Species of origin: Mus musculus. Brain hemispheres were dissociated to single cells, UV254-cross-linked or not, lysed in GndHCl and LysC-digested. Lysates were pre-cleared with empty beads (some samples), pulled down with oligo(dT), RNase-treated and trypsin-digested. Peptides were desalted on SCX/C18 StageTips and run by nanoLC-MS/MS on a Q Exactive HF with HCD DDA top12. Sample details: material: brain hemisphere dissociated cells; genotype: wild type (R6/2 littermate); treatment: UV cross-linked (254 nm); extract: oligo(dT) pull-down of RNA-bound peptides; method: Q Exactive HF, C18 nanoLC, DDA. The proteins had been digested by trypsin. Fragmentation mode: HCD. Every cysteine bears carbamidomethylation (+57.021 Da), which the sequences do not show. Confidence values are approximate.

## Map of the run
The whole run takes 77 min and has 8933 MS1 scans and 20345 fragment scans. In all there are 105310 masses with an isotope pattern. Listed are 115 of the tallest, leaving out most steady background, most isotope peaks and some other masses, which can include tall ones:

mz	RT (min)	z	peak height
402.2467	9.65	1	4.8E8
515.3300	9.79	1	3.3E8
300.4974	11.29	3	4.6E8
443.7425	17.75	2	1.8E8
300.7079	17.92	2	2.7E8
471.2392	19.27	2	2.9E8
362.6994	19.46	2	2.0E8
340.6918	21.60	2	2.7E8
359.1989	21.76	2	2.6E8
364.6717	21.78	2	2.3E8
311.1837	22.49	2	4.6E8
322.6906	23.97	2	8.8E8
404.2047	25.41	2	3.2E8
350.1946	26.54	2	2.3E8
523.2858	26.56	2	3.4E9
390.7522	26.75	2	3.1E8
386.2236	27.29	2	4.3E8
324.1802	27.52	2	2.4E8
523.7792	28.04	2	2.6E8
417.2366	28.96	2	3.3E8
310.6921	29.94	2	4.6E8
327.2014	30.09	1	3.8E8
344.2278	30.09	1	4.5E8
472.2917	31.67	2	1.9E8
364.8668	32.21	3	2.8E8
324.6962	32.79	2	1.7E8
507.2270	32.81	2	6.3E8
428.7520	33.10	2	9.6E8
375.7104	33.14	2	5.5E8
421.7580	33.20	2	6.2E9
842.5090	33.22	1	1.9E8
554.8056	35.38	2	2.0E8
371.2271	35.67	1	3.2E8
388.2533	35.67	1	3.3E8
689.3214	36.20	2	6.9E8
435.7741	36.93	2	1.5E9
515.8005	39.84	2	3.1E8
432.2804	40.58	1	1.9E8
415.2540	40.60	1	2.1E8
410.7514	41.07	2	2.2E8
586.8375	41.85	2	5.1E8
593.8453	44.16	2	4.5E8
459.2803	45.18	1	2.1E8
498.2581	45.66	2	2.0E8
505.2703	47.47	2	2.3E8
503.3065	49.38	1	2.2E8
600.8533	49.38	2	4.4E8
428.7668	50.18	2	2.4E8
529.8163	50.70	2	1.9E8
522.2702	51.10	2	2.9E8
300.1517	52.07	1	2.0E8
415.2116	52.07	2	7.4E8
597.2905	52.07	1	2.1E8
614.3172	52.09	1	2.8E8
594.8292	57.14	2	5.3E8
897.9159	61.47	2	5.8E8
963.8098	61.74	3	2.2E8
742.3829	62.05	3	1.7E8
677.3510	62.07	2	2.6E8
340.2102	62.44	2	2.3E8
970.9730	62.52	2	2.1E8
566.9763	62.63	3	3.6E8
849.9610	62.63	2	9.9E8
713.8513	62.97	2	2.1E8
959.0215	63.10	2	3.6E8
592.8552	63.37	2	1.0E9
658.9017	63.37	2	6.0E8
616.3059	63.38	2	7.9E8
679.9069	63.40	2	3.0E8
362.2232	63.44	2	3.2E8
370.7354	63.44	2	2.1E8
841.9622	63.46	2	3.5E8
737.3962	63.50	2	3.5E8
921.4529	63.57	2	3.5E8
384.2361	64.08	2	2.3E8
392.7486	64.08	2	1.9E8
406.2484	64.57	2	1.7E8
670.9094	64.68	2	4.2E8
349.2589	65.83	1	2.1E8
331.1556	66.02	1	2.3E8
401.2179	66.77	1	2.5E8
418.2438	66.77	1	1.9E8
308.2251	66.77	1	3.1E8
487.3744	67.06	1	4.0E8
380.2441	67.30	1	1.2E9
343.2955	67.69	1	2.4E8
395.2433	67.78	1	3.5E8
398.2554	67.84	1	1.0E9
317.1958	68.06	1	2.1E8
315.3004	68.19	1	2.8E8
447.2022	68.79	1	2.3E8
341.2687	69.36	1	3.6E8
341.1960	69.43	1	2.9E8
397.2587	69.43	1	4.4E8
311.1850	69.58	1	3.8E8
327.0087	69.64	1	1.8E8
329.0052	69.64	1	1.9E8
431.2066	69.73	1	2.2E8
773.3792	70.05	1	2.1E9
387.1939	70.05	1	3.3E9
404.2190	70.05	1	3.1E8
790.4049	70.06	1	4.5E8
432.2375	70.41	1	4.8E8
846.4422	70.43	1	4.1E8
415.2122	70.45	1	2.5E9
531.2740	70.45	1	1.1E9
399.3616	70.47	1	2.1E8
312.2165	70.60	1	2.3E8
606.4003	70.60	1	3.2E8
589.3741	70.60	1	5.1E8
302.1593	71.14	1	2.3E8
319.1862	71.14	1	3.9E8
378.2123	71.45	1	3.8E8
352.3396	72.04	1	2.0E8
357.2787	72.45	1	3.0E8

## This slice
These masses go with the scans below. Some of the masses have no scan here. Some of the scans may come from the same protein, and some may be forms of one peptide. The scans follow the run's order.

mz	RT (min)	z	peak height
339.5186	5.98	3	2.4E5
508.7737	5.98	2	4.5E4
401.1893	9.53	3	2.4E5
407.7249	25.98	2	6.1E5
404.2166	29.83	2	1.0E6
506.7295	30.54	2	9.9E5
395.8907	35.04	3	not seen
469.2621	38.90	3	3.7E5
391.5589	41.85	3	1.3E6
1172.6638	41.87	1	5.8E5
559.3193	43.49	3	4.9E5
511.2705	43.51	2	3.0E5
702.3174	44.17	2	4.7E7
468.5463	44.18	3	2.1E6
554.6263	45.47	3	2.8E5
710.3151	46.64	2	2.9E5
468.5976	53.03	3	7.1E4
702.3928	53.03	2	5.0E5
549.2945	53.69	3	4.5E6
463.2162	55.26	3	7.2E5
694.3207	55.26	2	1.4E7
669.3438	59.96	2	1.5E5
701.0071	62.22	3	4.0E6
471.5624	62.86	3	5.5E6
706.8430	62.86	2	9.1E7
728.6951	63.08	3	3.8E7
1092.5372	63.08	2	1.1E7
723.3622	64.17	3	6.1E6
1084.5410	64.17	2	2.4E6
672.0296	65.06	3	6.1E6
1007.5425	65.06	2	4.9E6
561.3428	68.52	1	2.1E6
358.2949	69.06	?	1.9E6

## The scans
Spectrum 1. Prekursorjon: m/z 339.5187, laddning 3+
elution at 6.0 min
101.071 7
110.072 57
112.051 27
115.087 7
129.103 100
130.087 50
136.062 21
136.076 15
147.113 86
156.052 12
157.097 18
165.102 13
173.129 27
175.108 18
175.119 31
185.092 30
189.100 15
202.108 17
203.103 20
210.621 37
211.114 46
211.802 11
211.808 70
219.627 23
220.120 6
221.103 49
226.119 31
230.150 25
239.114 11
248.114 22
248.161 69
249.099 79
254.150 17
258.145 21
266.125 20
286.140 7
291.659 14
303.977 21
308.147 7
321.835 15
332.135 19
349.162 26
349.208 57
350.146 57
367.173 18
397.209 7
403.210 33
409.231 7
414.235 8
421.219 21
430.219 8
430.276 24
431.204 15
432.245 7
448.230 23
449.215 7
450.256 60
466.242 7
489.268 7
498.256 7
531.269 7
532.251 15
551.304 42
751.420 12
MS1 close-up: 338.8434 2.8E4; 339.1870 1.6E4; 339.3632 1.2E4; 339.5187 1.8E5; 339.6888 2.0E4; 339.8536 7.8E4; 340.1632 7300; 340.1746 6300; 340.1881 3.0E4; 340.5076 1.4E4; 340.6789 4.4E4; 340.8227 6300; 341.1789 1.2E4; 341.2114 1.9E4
Candidate peptides:
#1 QHTVTTTTK 0.99
Source protein: Major prion protein (Prnp, P04925)
Assignments:
y1-H2O	129.103
y1	147.113
b2-NH3	249.099
y2	248.161
y4	450.256
b3-NH3	350.146
y3	349.208
immonium H	110.072
y1-NH3	130.087
internal HT-H2O	221.103
y5	551.304
internal TT-H2O	185.092
b3-H2O	349.162
y2-H2O	230.150
b4-H2O	448.230
b2-H2O	248.114
b2	266.125
internal TT	203.103
y3 2+	175.108
b3	367.173
y7	751.420
internal HT	239.114
y4-H2O	432.245
b4	466.242
a1	101.071
b4-NH3	449.215

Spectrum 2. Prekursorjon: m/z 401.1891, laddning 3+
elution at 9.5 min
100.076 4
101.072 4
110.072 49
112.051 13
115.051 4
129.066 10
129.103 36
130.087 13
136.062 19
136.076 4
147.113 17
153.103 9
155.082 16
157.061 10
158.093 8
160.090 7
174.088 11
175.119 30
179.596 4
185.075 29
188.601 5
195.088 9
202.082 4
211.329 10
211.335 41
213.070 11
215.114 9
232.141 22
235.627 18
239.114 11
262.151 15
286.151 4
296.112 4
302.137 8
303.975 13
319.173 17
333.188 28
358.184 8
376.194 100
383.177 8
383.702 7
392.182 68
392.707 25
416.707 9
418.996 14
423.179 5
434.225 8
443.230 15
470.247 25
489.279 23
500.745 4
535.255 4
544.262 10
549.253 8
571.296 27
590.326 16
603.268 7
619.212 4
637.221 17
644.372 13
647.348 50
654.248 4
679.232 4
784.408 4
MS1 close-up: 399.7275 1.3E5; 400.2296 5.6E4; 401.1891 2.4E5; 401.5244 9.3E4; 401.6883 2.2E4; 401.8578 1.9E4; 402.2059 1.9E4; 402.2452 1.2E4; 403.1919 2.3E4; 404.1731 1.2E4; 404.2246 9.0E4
Candidate peptides:
#1 NSDTHGTLGSGR 0.99
Source protein: MAP/microtubule affinity-regulating kinase 4 (Mark4, Q8CIP4)
Assignments:
y4	376.194
y7	647.348
immonium H	110.072
y1	175.119
y8 2+	392.707
y5	489.279
y2	232.141
y3	319.173
y6	590.326
y9 2+	443.230
a2	174.088
internal TH	239.114
y11 2+	544.262
y2-NH3	215.114
internal HG	195.088
y4-H2O	358.184
y9-H2O 2+	434.225
y1-NH3	158.093
y8-H2O 2+	383.702
y3 2+	160.090
y4 2+	188.601
y4-H2O 2+	179.596
b2	202.082
y8	784.408
y11-H2O 2+	535.255
y10 2+	500.745

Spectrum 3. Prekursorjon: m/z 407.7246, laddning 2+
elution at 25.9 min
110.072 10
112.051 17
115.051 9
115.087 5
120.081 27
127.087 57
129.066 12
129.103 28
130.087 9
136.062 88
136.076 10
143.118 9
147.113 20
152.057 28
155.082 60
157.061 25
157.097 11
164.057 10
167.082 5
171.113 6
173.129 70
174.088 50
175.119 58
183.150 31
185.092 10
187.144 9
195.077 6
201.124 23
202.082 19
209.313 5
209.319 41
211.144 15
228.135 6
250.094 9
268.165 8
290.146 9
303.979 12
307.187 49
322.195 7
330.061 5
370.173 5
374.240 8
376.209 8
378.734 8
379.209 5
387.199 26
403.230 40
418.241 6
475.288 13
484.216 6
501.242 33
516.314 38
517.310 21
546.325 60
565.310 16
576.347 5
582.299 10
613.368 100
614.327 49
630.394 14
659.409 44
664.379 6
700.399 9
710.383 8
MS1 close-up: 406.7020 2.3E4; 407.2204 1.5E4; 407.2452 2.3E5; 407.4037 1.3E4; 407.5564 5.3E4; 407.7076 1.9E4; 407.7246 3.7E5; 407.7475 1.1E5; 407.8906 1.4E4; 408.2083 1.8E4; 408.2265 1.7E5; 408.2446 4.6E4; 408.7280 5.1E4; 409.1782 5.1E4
Candidate peptides:
#1 NSPLLDR 0.99
Source protein: Serine/threonine-protein kinase MARK2 (Mark2, Q05512)
Assignments:
y5	613.368
y1	175.119
a2	174.088
y5 2+	307.187
y3	403.230
y4	516.314
b2	202.082
y6	700.399
y2	290.146
Looks chimeric with: GPLATGGIK, 2+, precursor 407.25. Ions: y1 147.113, b2 155.082, b3 268.165, y4 374.240, y5 475.288, y6 546.325, y7 659.409

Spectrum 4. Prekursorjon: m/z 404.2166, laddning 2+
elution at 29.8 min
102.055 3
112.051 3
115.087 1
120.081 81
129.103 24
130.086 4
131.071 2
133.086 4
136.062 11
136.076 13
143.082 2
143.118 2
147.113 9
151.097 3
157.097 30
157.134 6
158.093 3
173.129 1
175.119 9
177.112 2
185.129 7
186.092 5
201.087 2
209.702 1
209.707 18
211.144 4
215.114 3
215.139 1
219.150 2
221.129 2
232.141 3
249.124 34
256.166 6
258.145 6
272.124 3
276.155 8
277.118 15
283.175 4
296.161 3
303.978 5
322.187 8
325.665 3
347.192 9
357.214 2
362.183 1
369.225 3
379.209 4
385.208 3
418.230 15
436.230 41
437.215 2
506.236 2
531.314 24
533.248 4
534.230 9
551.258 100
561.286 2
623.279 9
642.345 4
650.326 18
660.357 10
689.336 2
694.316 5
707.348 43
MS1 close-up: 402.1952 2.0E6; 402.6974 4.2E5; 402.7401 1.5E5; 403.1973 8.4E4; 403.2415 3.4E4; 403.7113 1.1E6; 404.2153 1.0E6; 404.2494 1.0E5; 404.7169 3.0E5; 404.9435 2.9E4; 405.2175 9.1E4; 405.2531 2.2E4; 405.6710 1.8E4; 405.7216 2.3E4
Candidate peptides:
#1 FEIAAEK 0.99
Source protein: Phytanoyl-CoA hydroxylase-interacting protein-like (Phyhipl, Q8BGT8)
Assignments:
immonium F	120.081
a2	249.124
y5	531.314
y1-H2O	129.103
y4	418.230
b2	277.118
y6	660.357
y3	347.192
y1	147.113
y2	276.155
y2-H2O	258.145
y1-NH3	130.086
y6-H2O	642.345
immonium E	102.055
internal EIAA	385.208
internal AAE	272.124
Looks chimeric with: LAADDFR, 2+, precursor 404.20. Ions: y1 175.119, b2 185.129, b3 256.166, y2 322.187, y3 437.215, y5 623.279, y6 694.316

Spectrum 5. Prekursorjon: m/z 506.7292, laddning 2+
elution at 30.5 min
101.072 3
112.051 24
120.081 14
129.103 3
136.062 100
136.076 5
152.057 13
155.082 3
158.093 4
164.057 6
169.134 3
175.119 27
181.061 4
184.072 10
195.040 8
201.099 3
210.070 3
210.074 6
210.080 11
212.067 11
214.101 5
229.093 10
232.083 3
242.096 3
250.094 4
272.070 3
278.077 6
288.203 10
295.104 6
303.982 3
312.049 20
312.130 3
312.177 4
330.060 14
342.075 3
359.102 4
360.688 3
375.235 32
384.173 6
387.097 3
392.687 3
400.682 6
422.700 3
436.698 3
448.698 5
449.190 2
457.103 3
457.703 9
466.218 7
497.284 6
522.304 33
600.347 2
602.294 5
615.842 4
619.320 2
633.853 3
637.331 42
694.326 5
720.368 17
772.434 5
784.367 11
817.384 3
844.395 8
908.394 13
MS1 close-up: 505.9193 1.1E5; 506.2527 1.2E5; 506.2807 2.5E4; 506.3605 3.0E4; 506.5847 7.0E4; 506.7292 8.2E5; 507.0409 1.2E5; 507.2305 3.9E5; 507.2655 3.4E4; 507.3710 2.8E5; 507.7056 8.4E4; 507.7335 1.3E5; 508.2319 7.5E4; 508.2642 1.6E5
Candidate peptides:
#1 NNM[+15.9949]DFSIR 0.99
Source protein: Tyrosine-protein phosphatase non-receptor type substrate 1 (Sirpa, P97797)
Assignments:
y5	637.331
y4	522.304
y3	375.235
y1	175.119
y6-CH4SO	720.368
immonium F	120.081
y6	784.367
b2-NH3	212.067
b2	229.093
y2	288.203
y6-NH3 2+	384.173
b3-NH3	359.102
y1-NH3	158.093
a2	201.099
y6 2+	392.687
b3-CH4SO	312.130
y6-CH4SO 2+	360.688
y5-H2O	619.320

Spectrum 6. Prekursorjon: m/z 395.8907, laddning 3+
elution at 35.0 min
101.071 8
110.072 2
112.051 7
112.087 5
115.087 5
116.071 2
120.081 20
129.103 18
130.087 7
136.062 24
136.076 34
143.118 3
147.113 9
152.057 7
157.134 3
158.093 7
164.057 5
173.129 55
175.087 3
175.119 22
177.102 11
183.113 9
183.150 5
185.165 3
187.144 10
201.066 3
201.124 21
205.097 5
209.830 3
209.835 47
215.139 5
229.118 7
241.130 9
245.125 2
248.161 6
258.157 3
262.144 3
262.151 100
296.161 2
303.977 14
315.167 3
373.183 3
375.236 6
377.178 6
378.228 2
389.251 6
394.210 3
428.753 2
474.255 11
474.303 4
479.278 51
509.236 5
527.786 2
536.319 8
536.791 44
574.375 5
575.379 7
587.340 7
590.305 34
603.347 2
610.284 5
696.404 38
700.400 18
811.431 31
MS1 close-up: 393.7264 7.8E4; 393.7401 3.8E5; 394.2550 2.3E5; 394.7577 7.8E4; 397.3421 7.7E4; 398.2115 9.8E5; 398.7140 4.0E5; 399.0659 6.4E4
Candidate peptides:
#1 LDTRPILDSR 0.99
Source protein: Cytoplasmic polyadenylation element-binding protein 1 (Cpeb1, P70166)
Assignments:
y2	262.151
y8 2+	479.278
y9 2+	536.791
b6	696.404
y1	175.119
a2	201.124
y6	700.400
y1-NH3	158.093
b2	229.118
y3	377.178
immonium R-NH3	112.087
internal DTR	373.183
y9-H2O 2+	527.786
y2-NH3	245.125
y5	603.347
y7 2+	428.753

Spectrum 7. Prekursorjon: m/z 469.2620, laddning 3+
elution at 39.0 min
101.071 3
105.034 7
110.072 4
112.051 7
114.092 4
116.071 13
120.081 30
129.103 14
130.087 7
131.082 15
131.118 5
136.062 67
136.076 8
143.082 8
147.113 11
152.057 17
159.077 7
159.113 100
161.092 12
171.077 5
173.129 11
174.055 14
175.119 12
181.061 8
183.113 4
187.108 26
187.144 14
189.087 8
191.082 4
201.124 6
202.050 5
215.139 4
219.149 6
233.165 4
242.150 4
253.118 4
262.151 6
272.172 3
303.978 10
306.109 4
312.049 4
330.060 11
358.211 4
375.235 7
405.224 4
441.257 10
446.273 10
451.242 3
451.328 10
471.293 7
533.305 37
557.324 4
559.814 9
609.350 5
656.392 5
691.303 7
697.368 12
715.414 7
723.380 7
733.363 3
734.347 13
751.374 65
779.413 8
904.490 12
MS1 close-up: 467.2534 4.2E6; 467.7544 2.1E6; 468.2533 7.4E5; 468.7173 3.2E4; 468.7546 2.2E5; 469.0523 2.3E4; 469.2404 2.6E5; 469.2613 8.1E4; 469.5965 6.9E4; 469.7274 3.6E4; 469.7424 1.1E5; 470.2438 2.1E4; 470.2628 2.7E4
Candidate peptides:
#1 STVTLSW[+31.9898]KPVQK 0.40
Source protein: Apoptosis inhibitor 5 (Api5, O35841), if the peptide is right
Assignments:
y1-H2O	129.103
y7	904.490
a2	161.092
y1	147.113
y9 2+	559.814
b2	189.087
y4	471.293
y1-NH3	130.087
y10 2+	609.350
b2-H2O	171.077
immonium Q	101.071

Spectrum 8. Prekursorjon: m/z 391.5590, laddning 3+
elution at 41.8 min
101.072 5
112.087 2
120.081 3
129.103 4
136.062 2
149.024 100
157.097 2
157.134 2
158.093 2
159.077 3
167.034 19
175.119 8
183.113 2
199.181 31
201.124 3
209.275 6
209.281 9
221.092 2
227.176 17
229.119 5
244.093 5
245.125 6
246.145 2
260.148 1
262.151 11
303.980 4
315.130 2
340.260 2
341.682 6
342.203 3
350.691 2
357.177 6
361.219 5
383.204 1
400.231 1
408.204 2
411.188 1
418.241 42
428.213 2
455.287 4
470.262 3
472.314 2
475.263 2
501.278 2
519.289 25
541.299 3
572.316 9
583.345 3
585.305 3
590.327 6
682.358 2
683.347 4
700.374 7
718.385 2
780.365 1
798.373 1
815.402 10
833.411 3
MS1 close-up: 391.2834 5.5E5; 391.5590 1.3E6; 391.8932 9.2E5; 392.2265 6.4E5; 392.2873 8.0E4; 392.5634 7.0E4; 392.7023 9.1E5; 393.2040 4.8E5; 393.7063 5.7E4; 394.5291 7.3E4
Candidate peptides:
#1 ILLDQATGVSR 0.99
Source protein: ELAV-like protein 3 (Elavl3, Q60900)
Assignments:
y4	418.241
a2	199.181
y5	519.289
b2	227.176
y2	262.151
y8-H2O	815.402
y6-H2O	572.316
y1	175.119
y7-H2O	700.374
y6	590.327
internal LDQ	357.177
y2-NH3	245.125
immonium Q	101.072
y3	361.219
internal LD	229.119
internal DQ	244.093
internal GV-CO	129.103
b4	455.287
internal LD-CO	201.124
b5	583.345
internal LLDQ	470.262
internal LLD	342.203
internal TG	159.077
y8	833.411
y1-NH3	158.093
internal LDQA	428.213
y8-H2O 2+	408.204
y5-H2O	501.278
y7	718.385
b3	340.260
y7-H2O 2+	350.691
internal GV	157.097
immonium R-NH3	112.087
internal DQA	315.130
y5 2+	260.148
y4-H2O	400.231

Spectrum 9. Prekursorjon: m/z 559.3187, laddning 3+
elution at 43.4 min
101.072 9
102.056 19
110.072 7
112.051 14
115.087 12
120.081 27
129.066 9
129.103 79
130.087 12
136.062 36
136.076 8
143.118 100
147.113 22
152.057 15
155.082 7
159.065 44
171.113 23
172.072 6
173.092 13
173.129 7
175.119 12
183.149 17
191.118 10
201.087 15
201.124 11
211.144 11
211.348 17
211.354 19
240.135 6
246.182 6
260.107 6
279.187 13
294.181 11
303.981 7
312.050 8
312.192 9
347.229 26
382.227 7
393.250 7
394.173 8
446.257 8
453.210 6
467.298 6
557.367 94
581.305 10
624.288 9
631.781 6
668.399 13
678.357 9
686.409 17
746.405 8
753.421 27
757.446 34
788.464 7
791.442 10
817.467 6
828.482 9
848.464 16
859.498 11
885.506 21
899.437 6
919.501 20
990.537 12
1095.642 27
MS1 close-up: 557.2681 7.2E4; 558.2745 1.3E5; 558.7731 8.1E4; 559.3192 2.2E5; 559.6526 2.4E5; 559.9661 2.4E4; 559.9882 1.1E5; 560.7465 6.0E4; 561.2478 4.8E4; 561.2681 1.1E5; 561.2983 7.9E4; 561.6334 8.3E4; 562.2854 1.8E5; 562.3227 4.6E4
Candidate peptides:
#1 GLN[-17.0265]GQKPLGAAEPITVK 0.45
#2 GLNGQ[-17.0265]KPLGAAEPITVK 0.30
Source protein: ELAV-like protein 3 (Elavl3, Q60900), if the peptide is right
Assignments, assuming the first:
a2	143.118
y5	557.367
y1-H2O	129.103
y7	757.446
y11	1095.642
y15 2+	753.421
y3	347.229
b2	171.113
y1	147.113
y9	885.506
b10	919.501
immonium E	102.056
y6	686.409
internal PL-CO	183.149
b9	848.464
internal AE	201.087
y6-H2O	668.399
y5 2+	279.187
internal AE-CO	173.092
b11	990.537
y1-NH3	130.087
internal PIT-H2O	294.181
internal PL	211.144
internal TV	201.124
b6	581.305
b8	791.442
b7	678.357
immonium Q	101.072
internal PIT	312.192
internal GA	129.066
y8	828.482
internal TV-CO	173.129
internal QKPL	467.298
a3	240.135
y2	246.182
b5	453.210

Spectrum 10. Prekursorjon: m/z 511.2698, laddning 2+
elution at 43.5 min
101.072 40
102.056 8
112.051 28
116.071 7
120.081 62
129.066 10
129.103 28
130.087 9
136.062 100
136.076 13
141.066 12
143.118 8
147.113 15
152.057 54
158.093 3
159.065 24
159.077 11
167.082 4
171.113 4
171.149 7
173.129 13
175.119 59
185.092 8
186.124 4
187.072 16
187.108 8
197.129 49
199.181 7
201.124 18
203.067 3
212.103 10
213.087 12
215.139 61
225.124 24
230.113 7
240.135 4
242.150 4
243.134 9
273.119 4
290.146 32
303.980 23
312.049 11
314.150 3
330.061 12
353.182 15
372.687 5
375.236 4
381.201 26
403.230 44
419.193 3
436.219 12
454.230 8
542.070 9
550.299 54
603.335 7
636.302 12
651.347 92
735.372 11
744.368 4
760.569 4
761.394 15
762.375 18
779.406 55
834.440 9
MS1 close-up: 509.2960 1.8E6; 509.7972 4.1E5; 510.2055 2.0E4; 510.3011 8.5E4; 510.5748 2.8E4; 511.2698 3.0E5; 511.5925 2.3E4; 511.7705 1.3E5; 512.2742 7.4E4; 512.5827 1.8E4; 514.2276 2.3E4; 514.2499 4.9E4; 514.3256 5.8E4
Candidate peptides:
#1 ELQTFIDR 0.99
Source protein: Microtubule cross-linking factor 3 (Mtcl3, Q6NZL0)
Assignments:
y5	651.347
immonium F	120.081
a2	215.139
y1	175.119
y6	779.406
y4	550.299
y3	403.230
immonium Q	101.072
y2	290.146
y6-H2O 2+	381.201
b2-H2O	225.124
y6-NH3	762.375
b3-H2O	353.182
y6-H2O	761.394
internal QT-H2O	212.103
b2	243.134
a1	102.056
b4-H2O	454.230
internal QT	230.113
internal LQ	242.150
y2-NH3	273.119
y1-NH3	158.093

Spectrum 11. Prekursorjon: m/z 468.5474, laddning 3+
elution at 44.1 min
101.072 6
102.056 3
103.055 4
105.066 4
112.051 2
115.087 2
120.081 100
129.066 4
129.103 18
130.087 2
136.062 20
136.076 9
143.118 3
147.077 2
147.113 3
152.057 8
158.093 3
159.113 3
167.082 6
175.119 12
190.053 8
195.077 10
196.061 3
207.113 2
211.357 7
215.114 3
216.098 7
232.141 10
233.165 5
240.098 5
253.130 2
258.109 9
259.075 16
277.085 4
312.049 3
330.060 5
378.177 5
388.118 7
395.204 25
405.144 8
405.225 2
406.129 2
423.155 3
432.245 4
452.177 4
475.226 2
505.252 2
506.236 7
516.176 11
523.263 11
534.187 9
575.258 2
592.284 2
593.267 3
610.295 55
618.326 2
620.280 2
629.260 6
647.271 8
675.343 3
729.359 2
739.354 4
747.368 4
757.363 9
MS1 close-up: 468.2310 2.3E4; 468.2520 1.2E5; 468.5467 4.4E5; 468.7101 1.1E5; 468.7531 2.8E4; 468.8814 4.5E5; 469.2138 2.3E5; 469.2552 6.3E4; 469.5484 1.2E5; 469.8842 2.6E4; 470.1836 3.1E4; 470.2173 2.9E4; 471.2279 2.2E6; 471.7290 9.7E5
Candidate peptides:
#1 EM[+15.9949]EQLFSQYGR 0.99
Source protein: ELAV-like protein 3 (Elavl3, Q60900)
Assignments:
immonium F	120.081
y5	610.295
y3	395.204
b2-H2O	259.075
y1	175.119
y4	523.263
b4-H2O	516.176
y2	232.141
b4	534.187
y6	757.363
immonium Y	136.076
internal EQ	258.109
b5	647.271
internal M[+15.9949]EQ	405.144
b3-H2O	388.118
internal SQ	216.098
y4-NH3	506.236
b5-H2O	629.260
immonium Q	101.072
y3-NH3	378.177
internal EQ-H2O	240.098
b2	277.085
y6-H2O	739.354
y5-NH3	593.267
y1-NH3	158.093
y2-NH3	215.114
a1	102.056
y5-H2O	592.284
y4-H2O	505.252
b3	406.129

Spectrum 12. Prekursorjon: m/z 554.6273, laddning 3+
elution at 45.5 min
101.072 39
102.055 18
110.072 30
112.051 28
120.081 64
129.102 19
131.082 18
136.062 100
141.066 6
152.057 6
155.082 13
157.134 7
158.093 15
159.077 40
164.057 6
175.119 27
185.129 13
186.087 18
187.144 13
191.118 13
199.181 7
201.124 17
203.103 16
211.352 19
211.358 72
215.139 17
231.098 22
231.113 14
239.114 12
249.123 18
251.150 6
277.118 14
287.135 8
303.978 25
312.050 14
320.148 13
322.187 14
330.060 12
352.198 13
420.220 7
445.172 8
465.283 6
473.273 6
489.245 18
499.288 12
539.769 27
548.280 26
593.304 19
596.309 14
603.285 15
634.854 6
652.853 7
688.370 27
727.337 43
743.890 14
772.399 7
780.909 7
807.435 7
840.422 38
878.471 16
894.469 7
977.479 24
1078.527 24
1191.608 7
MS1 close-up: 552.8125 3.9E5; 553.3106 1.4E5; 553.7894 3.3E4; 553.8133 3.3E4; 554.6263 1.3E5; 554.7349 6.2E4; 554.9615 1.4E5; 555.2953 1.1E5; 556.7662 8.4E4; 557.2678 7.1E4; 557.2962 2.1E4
Candidate peptides: not identified

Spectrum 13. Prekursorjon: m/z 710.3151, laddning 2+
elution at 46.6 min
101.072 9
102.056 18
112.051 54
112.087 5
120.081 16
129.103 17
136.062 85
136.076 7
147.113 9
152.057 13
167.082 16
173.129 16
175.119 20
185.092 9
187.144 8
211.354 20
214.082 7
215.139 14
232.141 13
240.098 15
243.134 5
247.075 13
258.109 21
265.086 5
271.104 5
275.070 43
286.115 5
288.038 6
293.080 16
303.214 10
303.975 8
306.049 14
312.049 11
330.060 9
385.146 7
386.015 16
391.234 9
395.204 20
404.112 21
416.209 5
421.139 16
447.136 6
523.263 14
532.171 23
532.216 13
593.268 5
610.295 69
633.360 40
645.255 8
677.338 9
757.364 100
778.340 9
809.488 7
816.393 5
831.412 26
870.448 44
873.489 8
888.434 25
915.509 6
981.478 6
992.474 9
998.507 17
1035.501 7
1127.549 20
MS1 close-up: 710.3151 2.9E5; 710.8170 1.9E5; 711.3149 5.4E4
Compared with scan 11, this peptide measures about 16.00 Da heavier. Shared peaks include that scan's y1, y2, y3, y4, y5 and y6. Shifted by that mass: that scan's b2 to 293.080.
Candidate peptides:
#1 EM[+31.9898]EQLFSQYGR 0.90
Source protein: ELAV-like protein 3 (Elavl3, Q60900)
Assignments:
y6	757.364
y5	610.295
y7	870.448
b2-H2O	275.070
b4-H2O	532.171
internal EQ	258.109
b3-H2O	404.112
y3	395.204
y1	175.119
y9	1127.549
a1	102.056
y8	998.507
immonium F	120.081
internal M[+31.9898]EQ	421.139
b2	293.080
internal EQ-H2O	240.098
y4	523.263
y2	232.141
immonium Q	101.072
b5-H2O	645.255
immonium Y	136.076
y8-NH3	981.478
a2	265.086
y5-NH3	593.268
immonium R-NH3	112.087

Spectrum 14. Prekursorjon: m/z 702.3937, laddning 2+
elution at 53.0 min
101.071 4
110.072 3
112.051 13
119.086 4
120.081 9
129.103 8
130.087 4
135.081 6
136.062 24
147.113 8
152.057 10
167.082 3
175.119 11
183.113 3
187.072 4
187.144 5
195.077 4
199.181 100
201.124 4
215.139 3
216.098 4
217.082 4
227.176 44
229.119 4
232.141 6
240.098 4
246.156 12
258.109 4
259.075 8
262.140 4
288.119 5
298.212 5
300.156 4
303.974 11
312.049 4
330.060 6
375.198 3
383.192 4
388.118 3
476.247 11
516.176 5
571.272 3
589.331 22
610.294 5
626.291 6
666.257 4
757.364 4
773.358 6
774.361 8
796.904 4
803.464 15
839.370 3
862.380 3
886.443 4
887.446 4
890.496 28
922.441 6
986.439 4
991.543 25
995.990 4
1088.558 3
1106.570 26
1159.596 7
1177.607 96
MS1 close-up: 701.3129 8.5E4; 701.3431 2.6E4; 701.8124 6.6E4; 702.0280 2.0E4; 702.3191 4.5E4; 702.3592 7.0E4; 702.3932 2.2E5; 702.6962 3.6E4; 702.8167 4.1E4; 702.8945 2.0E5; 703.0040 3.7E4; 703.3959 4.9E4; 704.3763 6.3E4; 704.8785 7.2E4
Candidate peptides:
#1 LIADTSTIITEAR 0.99
Source protein: Microtubule cross-linking factor 3 (Mtcl3, Q6NZL0)
Assignments:
a2	199.181
y11	1177.607
b2	227.176
y8	890.496
y10	1106.570
y9	991.543
y5	589.331
y7	803.464
y2	246.156
y1	175.119
y4	476.247
y11-H2O	1159.596
internal TI-CO	187.144
b3	298.212
internal ADT	288.119
internal IAD	300.156
internal AD	187.072
internal DT	217.082
y3	375.198
internal TI	215.139
y10-H2O	1088.558

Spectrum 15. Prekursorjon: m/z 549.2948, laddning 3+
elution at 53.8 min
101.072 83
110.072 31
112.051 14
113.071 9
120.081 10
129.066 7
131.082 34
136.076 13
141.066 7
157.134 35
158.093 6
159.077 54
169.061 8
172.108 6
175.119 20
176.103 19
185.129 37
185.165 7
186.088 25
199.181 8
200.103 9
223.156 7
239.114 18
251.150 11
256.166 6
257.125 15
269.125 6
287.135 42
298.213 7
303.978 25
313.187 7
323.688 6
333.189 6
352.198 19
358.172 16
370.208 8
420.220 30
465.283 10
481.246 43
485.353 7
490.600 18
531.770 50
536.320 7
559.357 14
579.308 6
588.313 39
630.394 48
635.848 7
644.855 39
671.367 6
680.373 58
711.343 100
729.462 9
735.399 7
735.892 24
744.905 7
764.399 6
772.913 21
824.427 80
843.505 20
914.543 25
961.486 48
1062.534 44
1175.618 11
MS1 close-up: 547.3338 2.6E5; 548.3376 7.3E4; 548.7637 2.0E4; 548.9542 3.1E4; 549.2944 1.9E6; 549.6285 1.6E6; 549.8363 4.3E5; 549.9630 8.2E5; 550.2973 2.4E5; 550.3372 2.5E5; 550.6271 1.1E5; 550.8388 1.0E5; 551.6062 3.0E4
Candidate peptides:
#1 TGQALLTHLYQSSAR 0.99
Source protein: ELAV-like protein 3 (Elavl3, Q60900)
Assignments:
y6	711.343
immonium Q	101.072
y7	824.427
y12 2+	680.373
b2	159.077
y9 2+	531.770
y8	961.486
y9	1062.534
y8 2+	481.246
b3	287.135
y10 2+	588.313
y11 2+	644.855
internal AL	185.129
internal AL-CO	157.134
a2	131.082
immonium H	110.072
y4	420.220
internal GQ	186.088
y13-NH3 2+	735.892
y14 2+	772.913
y1	175.119
internal LTH	352.198
internal TH	239.114
b4	358.172
internal GQA	257.125
immonium Y	136.076
y10	1175.618
internal HL	251.150
internal LLTH	465.283
internal QA	200.103
internal GQAL	370.208
b2-H2O	141.066
internal QAL	313.187
y11-H2O 2+	635.848
internal ALL	298.213
internal HL-CO	223.156
y13-H2O 2+	735.399
y14-NH3 2+	764.399
y10-H2O 2+	579.308
y12-H2O 2+	671.367
b3-H2O	269.125
y3	333.189
internal QA-CO	172.108
y1-NH3	158.093

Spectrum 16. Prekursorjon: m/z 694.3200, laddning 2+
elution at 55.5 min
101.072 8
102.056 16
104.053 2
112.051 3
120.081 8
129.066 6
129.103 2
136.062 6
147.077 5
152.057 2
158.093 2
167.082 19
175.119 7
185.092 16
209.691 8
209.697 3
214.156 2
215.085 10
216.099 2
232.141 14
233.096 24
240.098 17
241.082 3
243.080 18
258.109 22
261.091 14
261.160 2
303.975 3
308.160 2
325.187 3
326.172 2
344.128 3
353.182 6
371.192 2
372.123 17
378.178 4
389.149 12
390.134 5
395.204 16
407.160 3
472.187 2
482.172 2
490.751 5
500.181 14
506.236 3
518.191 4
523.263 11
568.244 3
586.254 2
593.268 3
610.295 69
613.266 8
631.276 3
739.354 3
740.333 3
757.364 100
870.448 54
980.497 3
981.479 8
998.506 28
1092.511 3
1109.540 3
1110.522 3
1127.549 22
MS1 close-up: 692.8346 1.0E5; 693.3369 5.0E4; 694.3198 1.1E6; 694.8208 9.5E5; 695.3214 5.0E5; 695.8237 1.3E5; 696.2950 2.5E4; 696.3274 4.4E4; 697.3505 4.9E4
Relative to scan 11, the neutral mass is about 15.99 Da lighter. Recurring here: scan 11's y1, y2, y3, y4, y5 and y6. Shifted by that mass: that scan's b2 to 261.091, b3 to 390.134, b4 to 518.191, b5 to 631.276.
Candidate peptides:
#1 EMEQLFSQYGR 0.99
Source protein: ELAV-like protein 3 (Elavl3, Q60900)
Assignments:
y6	757.364
y5	610.295
y7	870.448
y8	998.506
a2	233.096
internal EQ	258.109
y9	1127.549
b2-H2O	243.080
internal EQ-H2O	240.098
b3-H2O	372.123
y3	395.204
a1	102.056
b4-H2O	500.181
y2	232.141
b2	261.091
internal MEQ	389.149
y4	523.263
b5-H2O	613.266
immonium F	120.081
y8-NH3	981.479
immonium Q	101.072
y1	175.119
internal EQL-H2O	353.182
y8-H2O 2+	490.751
b3	390.134
b4	518.191
y3-NH3	378.178
y9-NH3	1110.522
y6-H2O	739.354
y5-NH3	593.268
b5	631.276
y4-NH3	506.236
y9-H2O	1109.540
y6-NH3	740.333
y8-H2O	980.497
internal EQL	371.192
immonium M	104.053
internal LF	261.160
internal SQ	216.099
y1-NH3	158.093

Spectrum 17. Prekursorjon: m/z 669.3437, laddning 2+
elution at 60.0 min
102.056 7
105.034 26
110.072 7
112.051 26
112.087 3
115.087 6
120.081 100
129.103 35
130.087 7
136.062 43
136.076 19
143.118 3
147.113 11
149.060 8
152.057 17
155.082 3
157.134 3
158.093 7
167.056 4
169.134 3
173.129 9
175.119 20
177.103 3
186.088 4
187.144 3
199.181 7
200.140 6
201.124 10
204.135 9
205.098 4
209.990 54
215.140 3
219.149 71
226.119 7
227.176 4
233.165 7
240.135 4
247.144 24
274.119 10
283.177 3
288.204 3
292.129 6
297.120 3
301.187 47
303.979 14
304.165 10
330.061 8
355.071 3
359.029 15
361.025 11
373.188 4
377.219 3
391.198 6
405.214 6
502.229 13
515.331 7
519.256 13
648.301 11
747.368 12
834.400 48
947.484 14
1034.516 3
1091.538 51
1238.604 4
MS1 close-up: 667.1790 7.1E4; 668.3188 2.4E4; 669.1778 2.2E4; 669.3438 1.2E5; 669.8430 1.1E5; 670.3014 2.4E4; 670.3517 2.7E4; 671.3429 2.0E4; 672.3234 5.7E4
Candidate peptides:
#1 VFGSLSVEW[+31.9898]PGK 0.90
Source protein: Cytoplasmic polyadenylation element-binding protein 1 (Cpeb1, P70166)
Assignments:
immonium F	120.081
a2	219.149
y10	1091.538
y7	834.400
y3	301.187
y1-H2O	129.103
b2	247.144
y8	947.484
y4	519.256
y4-NH3	502.229
y6	747.368
y5	648.301
y1	147.113
internal SL	201.124
b3	304.165
internal FGS-H2O	274.119
internal SL-CO	173.129
y2	204.135
immonium E	102.056
y1-NH3	130.087
b4	391.198
internal FGS	292.129
internal FGSL	405.214
y11	1238.604
internal FG	205.098
b4-H2O	373.188
internal PG	155.082
y3-H2O	283.177
internal FG-CO	177.103
y9	1034.516

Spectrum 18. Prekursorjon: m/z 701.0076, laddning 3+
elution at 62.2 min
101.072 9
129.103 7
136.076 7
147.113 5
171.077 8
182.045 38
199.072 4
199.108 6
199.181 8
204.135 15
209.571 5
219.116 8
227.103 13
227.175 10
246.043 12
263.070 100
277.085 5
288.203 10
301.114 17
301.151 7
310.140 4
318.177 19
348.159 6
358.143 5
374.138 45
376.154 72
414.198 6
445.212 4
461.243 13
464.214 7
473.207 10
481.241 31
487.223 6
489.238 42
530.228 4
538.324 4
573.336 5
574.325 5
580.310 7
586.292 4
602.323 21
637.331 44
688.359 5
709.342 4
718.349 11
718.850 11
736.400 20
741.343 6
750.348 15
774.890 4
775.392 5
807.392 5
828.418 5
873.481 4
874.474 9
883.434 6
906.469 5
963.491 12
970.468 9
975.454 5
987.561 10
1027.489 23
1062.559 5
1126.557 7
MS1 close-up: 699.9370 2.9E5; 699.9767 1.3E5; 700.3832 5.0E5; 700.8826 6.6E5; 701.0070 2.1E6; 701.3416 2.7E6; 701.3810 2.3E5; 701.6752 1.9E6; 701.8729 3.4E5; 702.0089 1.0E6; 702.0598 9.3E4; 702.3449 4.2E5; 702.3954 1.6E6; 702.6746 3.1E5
Candidate peptides:
#1 DM[+15.9949]IILPEMVGSM[+31.9898]VGVYNGK 0.45
#2 DM[+15.9949]IILPEM[+31.9898]VGSMVGVYNGK 0.45
Source protein: Small ribosomal subunit protein uS19 (Rps15, P62843)
Assignments, assuming the first:
b2	263.070
b3	376.154
y6	637.331
b4	489.238
y4	481.241
b5	602.323
y7	736.400
y3	318.177
y2	204.135
y14 2+	750.348
a4	461.243
internal PE	227.103
internal II	227.175
internal II-CO	199.181
y1-H2O	129.103
y4-NH3	464.214
y3-NH3	301.151
immonium Y	136.076
y5	580.310
y14-H2O 2+	741.343
internal PE-CO	199.108
a3	348.159
a5	574.325
b3-H2O	358.143
y1	147.113
b7	828.418
b2-CH4SO	199.072
b5-CH4SO	538.324

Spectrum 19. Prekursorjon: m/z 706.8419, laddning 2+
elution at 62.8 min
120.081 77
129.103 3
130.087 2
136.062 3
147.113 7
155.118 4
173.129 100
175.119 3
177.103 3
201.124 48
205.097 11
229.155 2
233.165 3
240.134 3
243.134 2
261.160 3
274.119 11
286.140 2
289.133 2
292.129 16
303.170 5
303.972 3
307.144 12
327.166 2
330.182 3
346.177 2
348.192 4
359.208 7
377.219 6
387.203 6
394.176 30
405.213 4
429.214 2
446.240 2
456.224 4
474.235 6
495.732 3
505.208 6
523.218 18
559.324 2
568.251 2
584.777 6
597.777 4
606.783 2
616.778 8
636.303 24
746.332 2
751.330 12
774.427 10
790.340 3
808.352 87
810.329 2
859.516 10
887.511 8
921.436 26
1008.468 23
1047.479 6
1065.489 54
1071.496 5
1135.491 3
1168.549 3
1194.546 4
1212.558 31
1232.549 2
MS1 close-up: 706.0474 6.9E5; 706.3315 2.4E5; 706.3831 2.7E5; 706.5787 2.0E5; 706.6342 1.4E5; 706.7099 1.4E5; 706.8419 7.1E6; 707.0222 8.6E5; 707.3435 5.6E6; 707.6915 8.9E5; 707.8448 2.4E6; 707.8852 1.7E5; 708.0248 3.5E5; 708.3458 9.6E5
Candidate peptides:
#1 SLFGSIGDIESCK 0.99
Source protein: ELAV-like protein 3 (Elavl3, Q60900)
Assignments:
a2	173.129
y7	808.352
immonium F	120.081
y10	1065.489
b2	201.124
y11	1212.558
y3	394.176
y8	921.436
y5	636.303
y9	1008.468
y4	523.218
internal FGS	292.129
y2	307.144
y6	751.330
internal FGS-H2O	274.119
internal FG	205.097
y1	147.113
y10-H2O	1047.479
a4	377.219
b4-H2O	387.203
b5-H2O	474.235
y4-H2O	505.208
y11-H2O 2+	597.777
b3	348.192
b4	405.213
y11-H2O	1194.546
internal FG-CO	177.103
y7-H2O	790.340
y9-H2O 2+	495.732
internal LF-CO	233.165
y1-H2O	129.103
b3-H2O	330.182
internal LF	261.160
internal IGD	286.140
y2-H2O	289.133
y1-NH3	130.087
internal IE	243.134
y11 2+	606.783
Looks chimeric with: SRLFVGNLPPDITEEEM[+15.9949]R, 3+, precursor 707.02. Ions: y1 175.119, b7 774.427, y6 810.329, b8 887.511, y9 1135.491, y10 1232.549

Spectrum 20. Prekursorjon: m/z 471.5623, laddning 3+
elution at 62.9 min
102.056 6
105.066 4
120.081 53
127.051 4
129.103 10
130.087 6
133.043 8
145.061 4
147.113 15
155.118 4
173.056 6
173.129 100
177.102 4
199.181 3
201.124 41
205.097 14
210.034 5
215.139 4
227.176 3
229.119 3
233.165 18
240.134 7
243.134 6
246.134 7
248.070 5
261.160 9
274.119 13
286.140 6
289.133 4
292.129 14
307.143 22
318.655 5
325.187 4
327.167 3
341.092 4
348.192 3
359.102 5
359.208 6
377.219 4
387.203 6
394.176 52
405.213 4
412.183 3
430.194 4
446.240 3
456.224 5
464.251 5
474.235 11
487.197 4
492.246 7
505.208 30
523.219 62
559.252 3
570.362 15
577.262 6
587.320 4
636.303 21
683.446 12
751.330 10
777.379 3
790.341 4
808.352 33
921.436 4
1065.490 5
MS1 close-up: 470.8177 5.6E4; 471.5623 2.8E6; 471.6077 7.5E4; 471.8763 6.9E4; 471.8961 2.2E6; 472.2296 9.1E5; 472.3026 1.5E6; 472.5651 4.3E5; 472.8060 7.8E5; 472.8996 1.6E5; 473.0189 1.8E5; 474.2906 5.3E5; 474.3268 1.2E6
The same neutral mass as scan 19, at another charge and at about the same time. The peaks in common include scan 19's y2, y3, y4, y5, y6, y7, y8 and y10.
Candidate peptides:
#1 SLFGSIGDIESCK 0.99
Source protein: ELAV-like protein 3 (Elavl3, Q60900)
Assignments:
a2	173.129
y4	523.219
immonium F	120.081
y3	394.176
b2	201.124
y7	808.352
y4-H2O	505.208
y2	307.143
y5	636.303
internal LF-CO	233.165
y1	147.113
internal FGS	292.129
internal FG	205.097
internal FGS-H2O	274.119
b5-H2O	474.235
y6	751.330
y1-H2O	129.103
internal LF	261.160
immonium C(cam)	133.043
b5	492.246
y1-NH3	130.087
internal IE	243.134
immonium E	102.056
internal GD	173.056
internal IGD	286.140
b4-H2O	387.203
internal SC	248.070
a5	464.251
y10	1065.490
y5 2+	318.655
y7-H2O	790.341
internal IE-CO	215.139
a4	377.219
b4	405.213
internal GS-H2O	127.051
y8	921.436
internal FG-CO	177.102
b6-H2O	587.320
internal GS	145.061
y2-H2O	289.133
internal DI	229.119
b3	348.192
b8	777.379

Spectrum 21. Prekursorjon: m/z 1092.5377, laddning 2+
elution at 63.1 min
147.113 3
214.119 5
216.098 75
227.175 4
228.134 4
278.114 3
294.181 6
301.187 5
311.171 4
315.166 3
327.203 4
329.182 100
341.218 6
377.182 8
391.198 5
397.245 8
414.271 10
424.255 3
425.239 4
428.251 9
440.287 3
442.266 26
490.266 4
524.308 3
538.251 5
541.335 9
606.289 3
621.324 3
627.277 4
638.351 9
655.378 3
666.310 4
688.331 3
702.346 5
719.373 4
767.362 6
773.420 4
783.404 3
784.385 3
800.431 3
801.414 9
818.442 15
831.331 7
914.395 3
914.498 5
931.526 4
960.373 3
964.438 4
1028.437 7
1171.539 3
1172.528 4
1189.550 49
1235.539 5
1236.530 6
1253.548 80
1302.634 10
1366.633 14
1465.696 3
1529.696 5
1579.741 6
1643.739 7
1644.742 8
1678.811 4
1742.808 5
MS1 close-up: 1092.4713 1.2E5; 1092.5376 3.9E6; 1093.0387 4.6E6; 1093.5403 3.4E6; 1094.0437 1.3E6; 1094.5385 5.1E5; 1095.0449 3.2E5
Candidate peptides:
#1 TNLIVNYLPQNM[+15.9949]TQDEFK 0.99
Source protein: ELAV-like protein 3 (Elavl3, Q60900)
Assignments:
b3	329.182
y10	1253.548
b2	216.098
y10-CH4SO	1189.550
b4	442.266
b7	818.442
y11	1366.633
y11-CH4SO	1302.634
a4	414.271
b6-NH3	638.351
b7-NH3	801.414
b5	541.335
internal VNY	377.182
y13 M+1	1644.742
y13	1643.739
y8	1028.437
y2	294.181
y10-NH3	1236.530
internal NLI	341.218
y13-CH4SO	1579.741
y6	767.362
y14	1742.808
internal VN	214.119
y12	1529.696
a3	301.187
y4	538.251
y10-H2O	1235.539
internal NYL	391.198
b8-NH3	914.498
internal IVNY	490.266
internal NL	228.134
b8	931.526
y8-CH4SO	964.438
y14-CH4SO	1678.811
b3-H2O	311.171
y10 2+	627.277
y5	666.310
internal IVN	327.203
internal LI	227.175
b4-NH3	425.239
b6	655.378
internal NY	278.114
y7	914.395
y12-CH4SO	1465.696
internal NLIV	440.287
b5-NH3	524.308
b4-H2O	424.255
y1	147.113
b7-H2O	800.431

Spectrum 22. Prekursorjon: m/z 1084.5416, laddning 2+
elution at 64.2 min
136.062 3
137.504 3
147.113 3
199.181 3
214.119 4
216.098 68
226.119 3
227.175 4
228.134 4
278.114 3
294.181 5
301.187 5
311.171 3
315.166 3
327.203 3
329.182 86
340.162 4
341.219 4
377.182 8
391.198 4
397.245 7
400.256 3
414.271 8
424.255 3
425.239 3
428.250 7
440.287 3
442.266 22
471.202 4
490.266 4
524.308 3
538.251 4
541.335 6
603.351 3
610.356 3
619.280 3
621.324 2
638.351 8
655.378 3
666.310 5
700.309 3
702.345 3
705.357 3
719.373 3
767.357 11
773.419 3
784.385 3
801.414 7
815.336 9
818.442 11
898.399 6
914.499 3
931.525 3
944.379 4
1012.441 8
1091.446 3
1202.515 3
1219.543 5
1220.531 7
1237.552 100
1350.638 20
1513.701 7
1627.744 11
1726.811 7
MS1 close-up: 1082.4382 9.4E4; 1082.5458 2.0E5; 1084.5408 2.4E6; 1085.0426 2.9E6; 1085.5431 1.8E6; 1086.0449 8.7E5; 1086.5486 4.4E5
Against scan 21, the neutral mass is about 15.99 Da lighter. Recurring here: that scan's b6, b7, b8, y1, y2, y4, y5 and y6. Shifted by that mass, divided by the ion's charge: that scan's y7 to 898.399, y8 to 1012.441, y10 to 1237.552, y10 2+ to 619.280, y11 to 1350.638.
Candidate peptides:
#1 TNLIVNYLPQNMTQDEFK 0.99
Source protein: ELAV-like protein 3 (Elavl3, Q60900)
Assignments:
y10	1237.552
b3	329.182
b2	216.098
b4	442.266
y11	1350.638
y6	767.357
b7	818.442
y13	1627.744
y8	1012.441
b6-NH3	638.351
a4	414.271
internal VNY	377.182
y14	1726.811
b7-NH3	801.414
y12	1513.701
y10-NH3	1220.531
b5	541.335
y7	898.399
y5	666.310
y2	294.181
y10-H2O	1219.543
a3	301.187
internal NLI	341.219
y4	538.251
internal PQN	340.162
internal LI	227.175
internal IVNY	490.266
internal PQNM	471.202
internal NYL	391.198
internal VN	214.119
internal NL	228.134
b3-H2O	311.171
b6	655.378
b8	931.525
internal PQ	226.119
b8-NH3	914.499
y1	147.113
internal PQNMTQ	700.309
internal IVN	327.203
internal NY	278.114
b4-NH3	425.239
internal LI-CO	199.181
y10 2+	619.280
b5-NH3	524.308
internal NLIV	440.287
b4-H2O	424.255

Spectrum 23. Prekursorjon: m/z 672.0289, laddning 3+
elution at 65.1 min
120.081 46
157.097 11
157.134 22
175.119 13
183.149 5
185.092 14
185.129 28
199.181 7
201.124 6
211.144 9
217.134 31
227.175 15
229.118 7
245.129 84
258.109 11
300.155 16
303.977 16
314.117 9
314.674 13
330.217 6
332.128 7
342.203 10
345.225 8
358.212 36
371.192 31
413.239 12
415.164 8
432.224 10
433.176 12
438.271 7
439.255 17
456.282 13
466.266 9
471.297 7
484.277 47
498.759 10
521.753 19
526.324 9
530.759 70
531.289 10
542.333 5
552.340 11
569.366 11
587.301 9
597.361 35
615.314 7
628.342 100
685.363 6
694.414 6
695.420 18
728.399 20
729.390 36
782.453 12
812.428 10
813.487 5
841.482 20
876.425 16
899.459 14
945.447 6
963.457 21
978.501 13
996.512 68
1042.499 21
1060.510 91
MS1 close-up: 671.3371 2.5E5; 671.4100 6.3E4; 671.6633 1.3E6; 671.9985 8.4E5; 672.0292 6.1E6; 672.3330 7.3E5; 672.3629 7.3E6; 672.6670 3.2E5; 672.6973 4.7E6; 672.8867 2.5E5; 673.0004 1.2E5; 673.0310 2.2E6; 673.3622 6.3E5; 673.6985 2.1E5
Candidate peptides:
#1 LAADLLPFIPSM[+15.9949]TPGEVAR 0.99
Source protein: FAST kinase domain-containing protein 4 (Tbrg4, Q91YM4)
Assignments:
y6	628.342
y10	1060.510
internal PF	245.129
y10 2+	530.759
y10-CH4SO	996.512
b5	484.277
immonium F	120.081
internal LPF	358.212
y7	729.390
b6	597.361
b4	371.192
internal PF-CO	217.134
b2	185.129
a2	157.134
y10-H2O	1042.499
y9	963.457
b8	841.482
y10-H2O 2+	521.753
internal DLLP	439.255
internal ADL	300.155
y8	876.425
internal LL	227.175
y9-CH4SO	899.459
internal PS	185.092
a5	456.282
y1	175.119
y6 2+	314.674
internal PSM[+15.9949]T	433.176
internal ADLL	413.239
internal AAD	258.109
a6	569.366
internal PS-CO	157.097
y5	531.289
internal DLL	342.203
y10-CH4SO 2+	498.759
y8-CH4SO	812.428
y11 2+	587.301
internal PSM[+15.9949]-H2O	314.117
b5-H2O	466.266
internal LP	211.144
y3	345.225
internal PSM[+15.9949]	332.128
internal LL-CO	199.181
internal LLPF	471.297
internal DL	229.118
b7	694.414
y9-H2O	945.447
internal DL-CO	201.124
a8	813.487
internal LP-CO	183.149

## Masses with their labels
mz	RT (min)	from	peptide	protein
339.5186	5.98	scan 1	QHTVTTTTK	Prnp
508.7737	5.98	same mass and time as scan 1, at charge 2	QHTVTTTTK	Prnp
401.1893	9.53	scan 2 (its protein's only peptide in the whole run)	NSDTHGTLGSGR	Mark4 (rests on one peptide)
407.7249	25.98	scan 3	NSPLLDR	Mark2
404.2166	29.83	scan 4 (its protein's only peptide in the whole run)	FEIAAEK	Phyhipl (rests on one peptide)
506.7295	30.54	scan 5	NNM[+15.9949]DFSIR	Sirpa
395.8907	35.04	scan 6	LDTRPILDSR	Cpeb1
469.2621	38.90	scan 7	STVTLSW[+31.9898]KPVQK (only a guess)	Api5, if the peptide is right
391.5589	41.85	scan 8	ILLDQATGVSR	Elavl3
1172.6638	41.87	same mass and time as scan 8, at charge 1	ILLDQATGVSR	Elavl3
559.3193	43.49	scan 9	GLN[-17.0265]GQKPLGAAEPITVK (only a guess)	Elavl3, if the peptide is right
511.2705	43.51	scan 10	ELQTFIDR	Mtcl3
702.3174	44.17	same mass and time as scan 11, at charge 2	EM[+15.9949]EQLFSQYGR	Elavl3
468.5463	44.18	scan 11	EM[+15.9949]EQLFSQYGR	Elavl3
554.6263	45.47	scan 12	unknown	-
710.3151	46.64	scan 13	EM[+31.9898]EQLFSQYGR	Elavl3
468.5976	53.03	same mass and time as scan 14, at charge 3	LIADTSTIITEAR	Mtcl3
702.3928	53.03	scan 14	LIADTSTIITEAR	Mtcl3
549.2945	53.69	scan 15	TGQALLTHLYQSSAR	Elavl3
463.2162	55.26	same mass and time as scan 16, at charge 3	EMEQLFSQYGR	Elavl3
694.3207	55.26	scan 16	EMEQLFSQYGR	Elavl3
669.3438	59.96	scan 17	VFGSLSVEW[+31.9898]PGK	Cpeb1
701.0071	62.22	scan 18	DM[+15.9949]IILPEMVGSM[+31.9898]VGVYNGK (site uncertain)	Rps15
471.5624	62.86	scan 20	SLFGSIGDIESCK	Elavl3
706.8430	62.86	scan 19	SLFGSIGDIESCK	Elavl3
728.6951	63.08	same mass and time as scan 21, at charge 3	TNLIVNYLPQNM[+15.9949]TQDEFK	Elavl3
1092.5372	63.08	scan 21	TNLIVNYLPQNM[+15.9949]TQDEFK	Elavl3
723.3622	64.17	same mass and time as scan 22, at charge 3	TNLIVNYLPQNMTQDEFK	Elavl3
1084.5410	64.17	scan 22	TNLIVNYLPQNMTQDEFK	Elavl3
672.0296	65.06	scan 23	LAADLLPFIPSM[+15.9949]TPGEVAR	Tbrg4
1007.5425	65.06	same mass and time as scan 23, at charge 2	LAADLLPFIPSM[+15.9949]TPGEVAR	Tbrg4
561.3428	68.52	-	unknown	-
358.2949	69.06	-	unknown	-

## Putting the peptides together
- Scans 6 and 17: 2 peptides of Cytoplasmic polyadenylation element-binding protein 1 (Cpeb1, P70166). These scans cover residues 169-178 and 332-343 of its 561 residues.
- Scans 8, 11, 13, 15, 16, 19, 20, 21 and 22: 5 peptides of ELAV-like protein 3 (Elavl3, Q60900). These scans cover residues 39-69, 140-150, 156-166 and 210-224 of its 367 residues. Scan 9 may belong here too.
- Scans 10 and 14: 2 peptides of Microtubule cross-linking factor 3 (Mtcl3, Q6NZL0). These scans cover residues 830-842 and 882-889 of its 945 residues.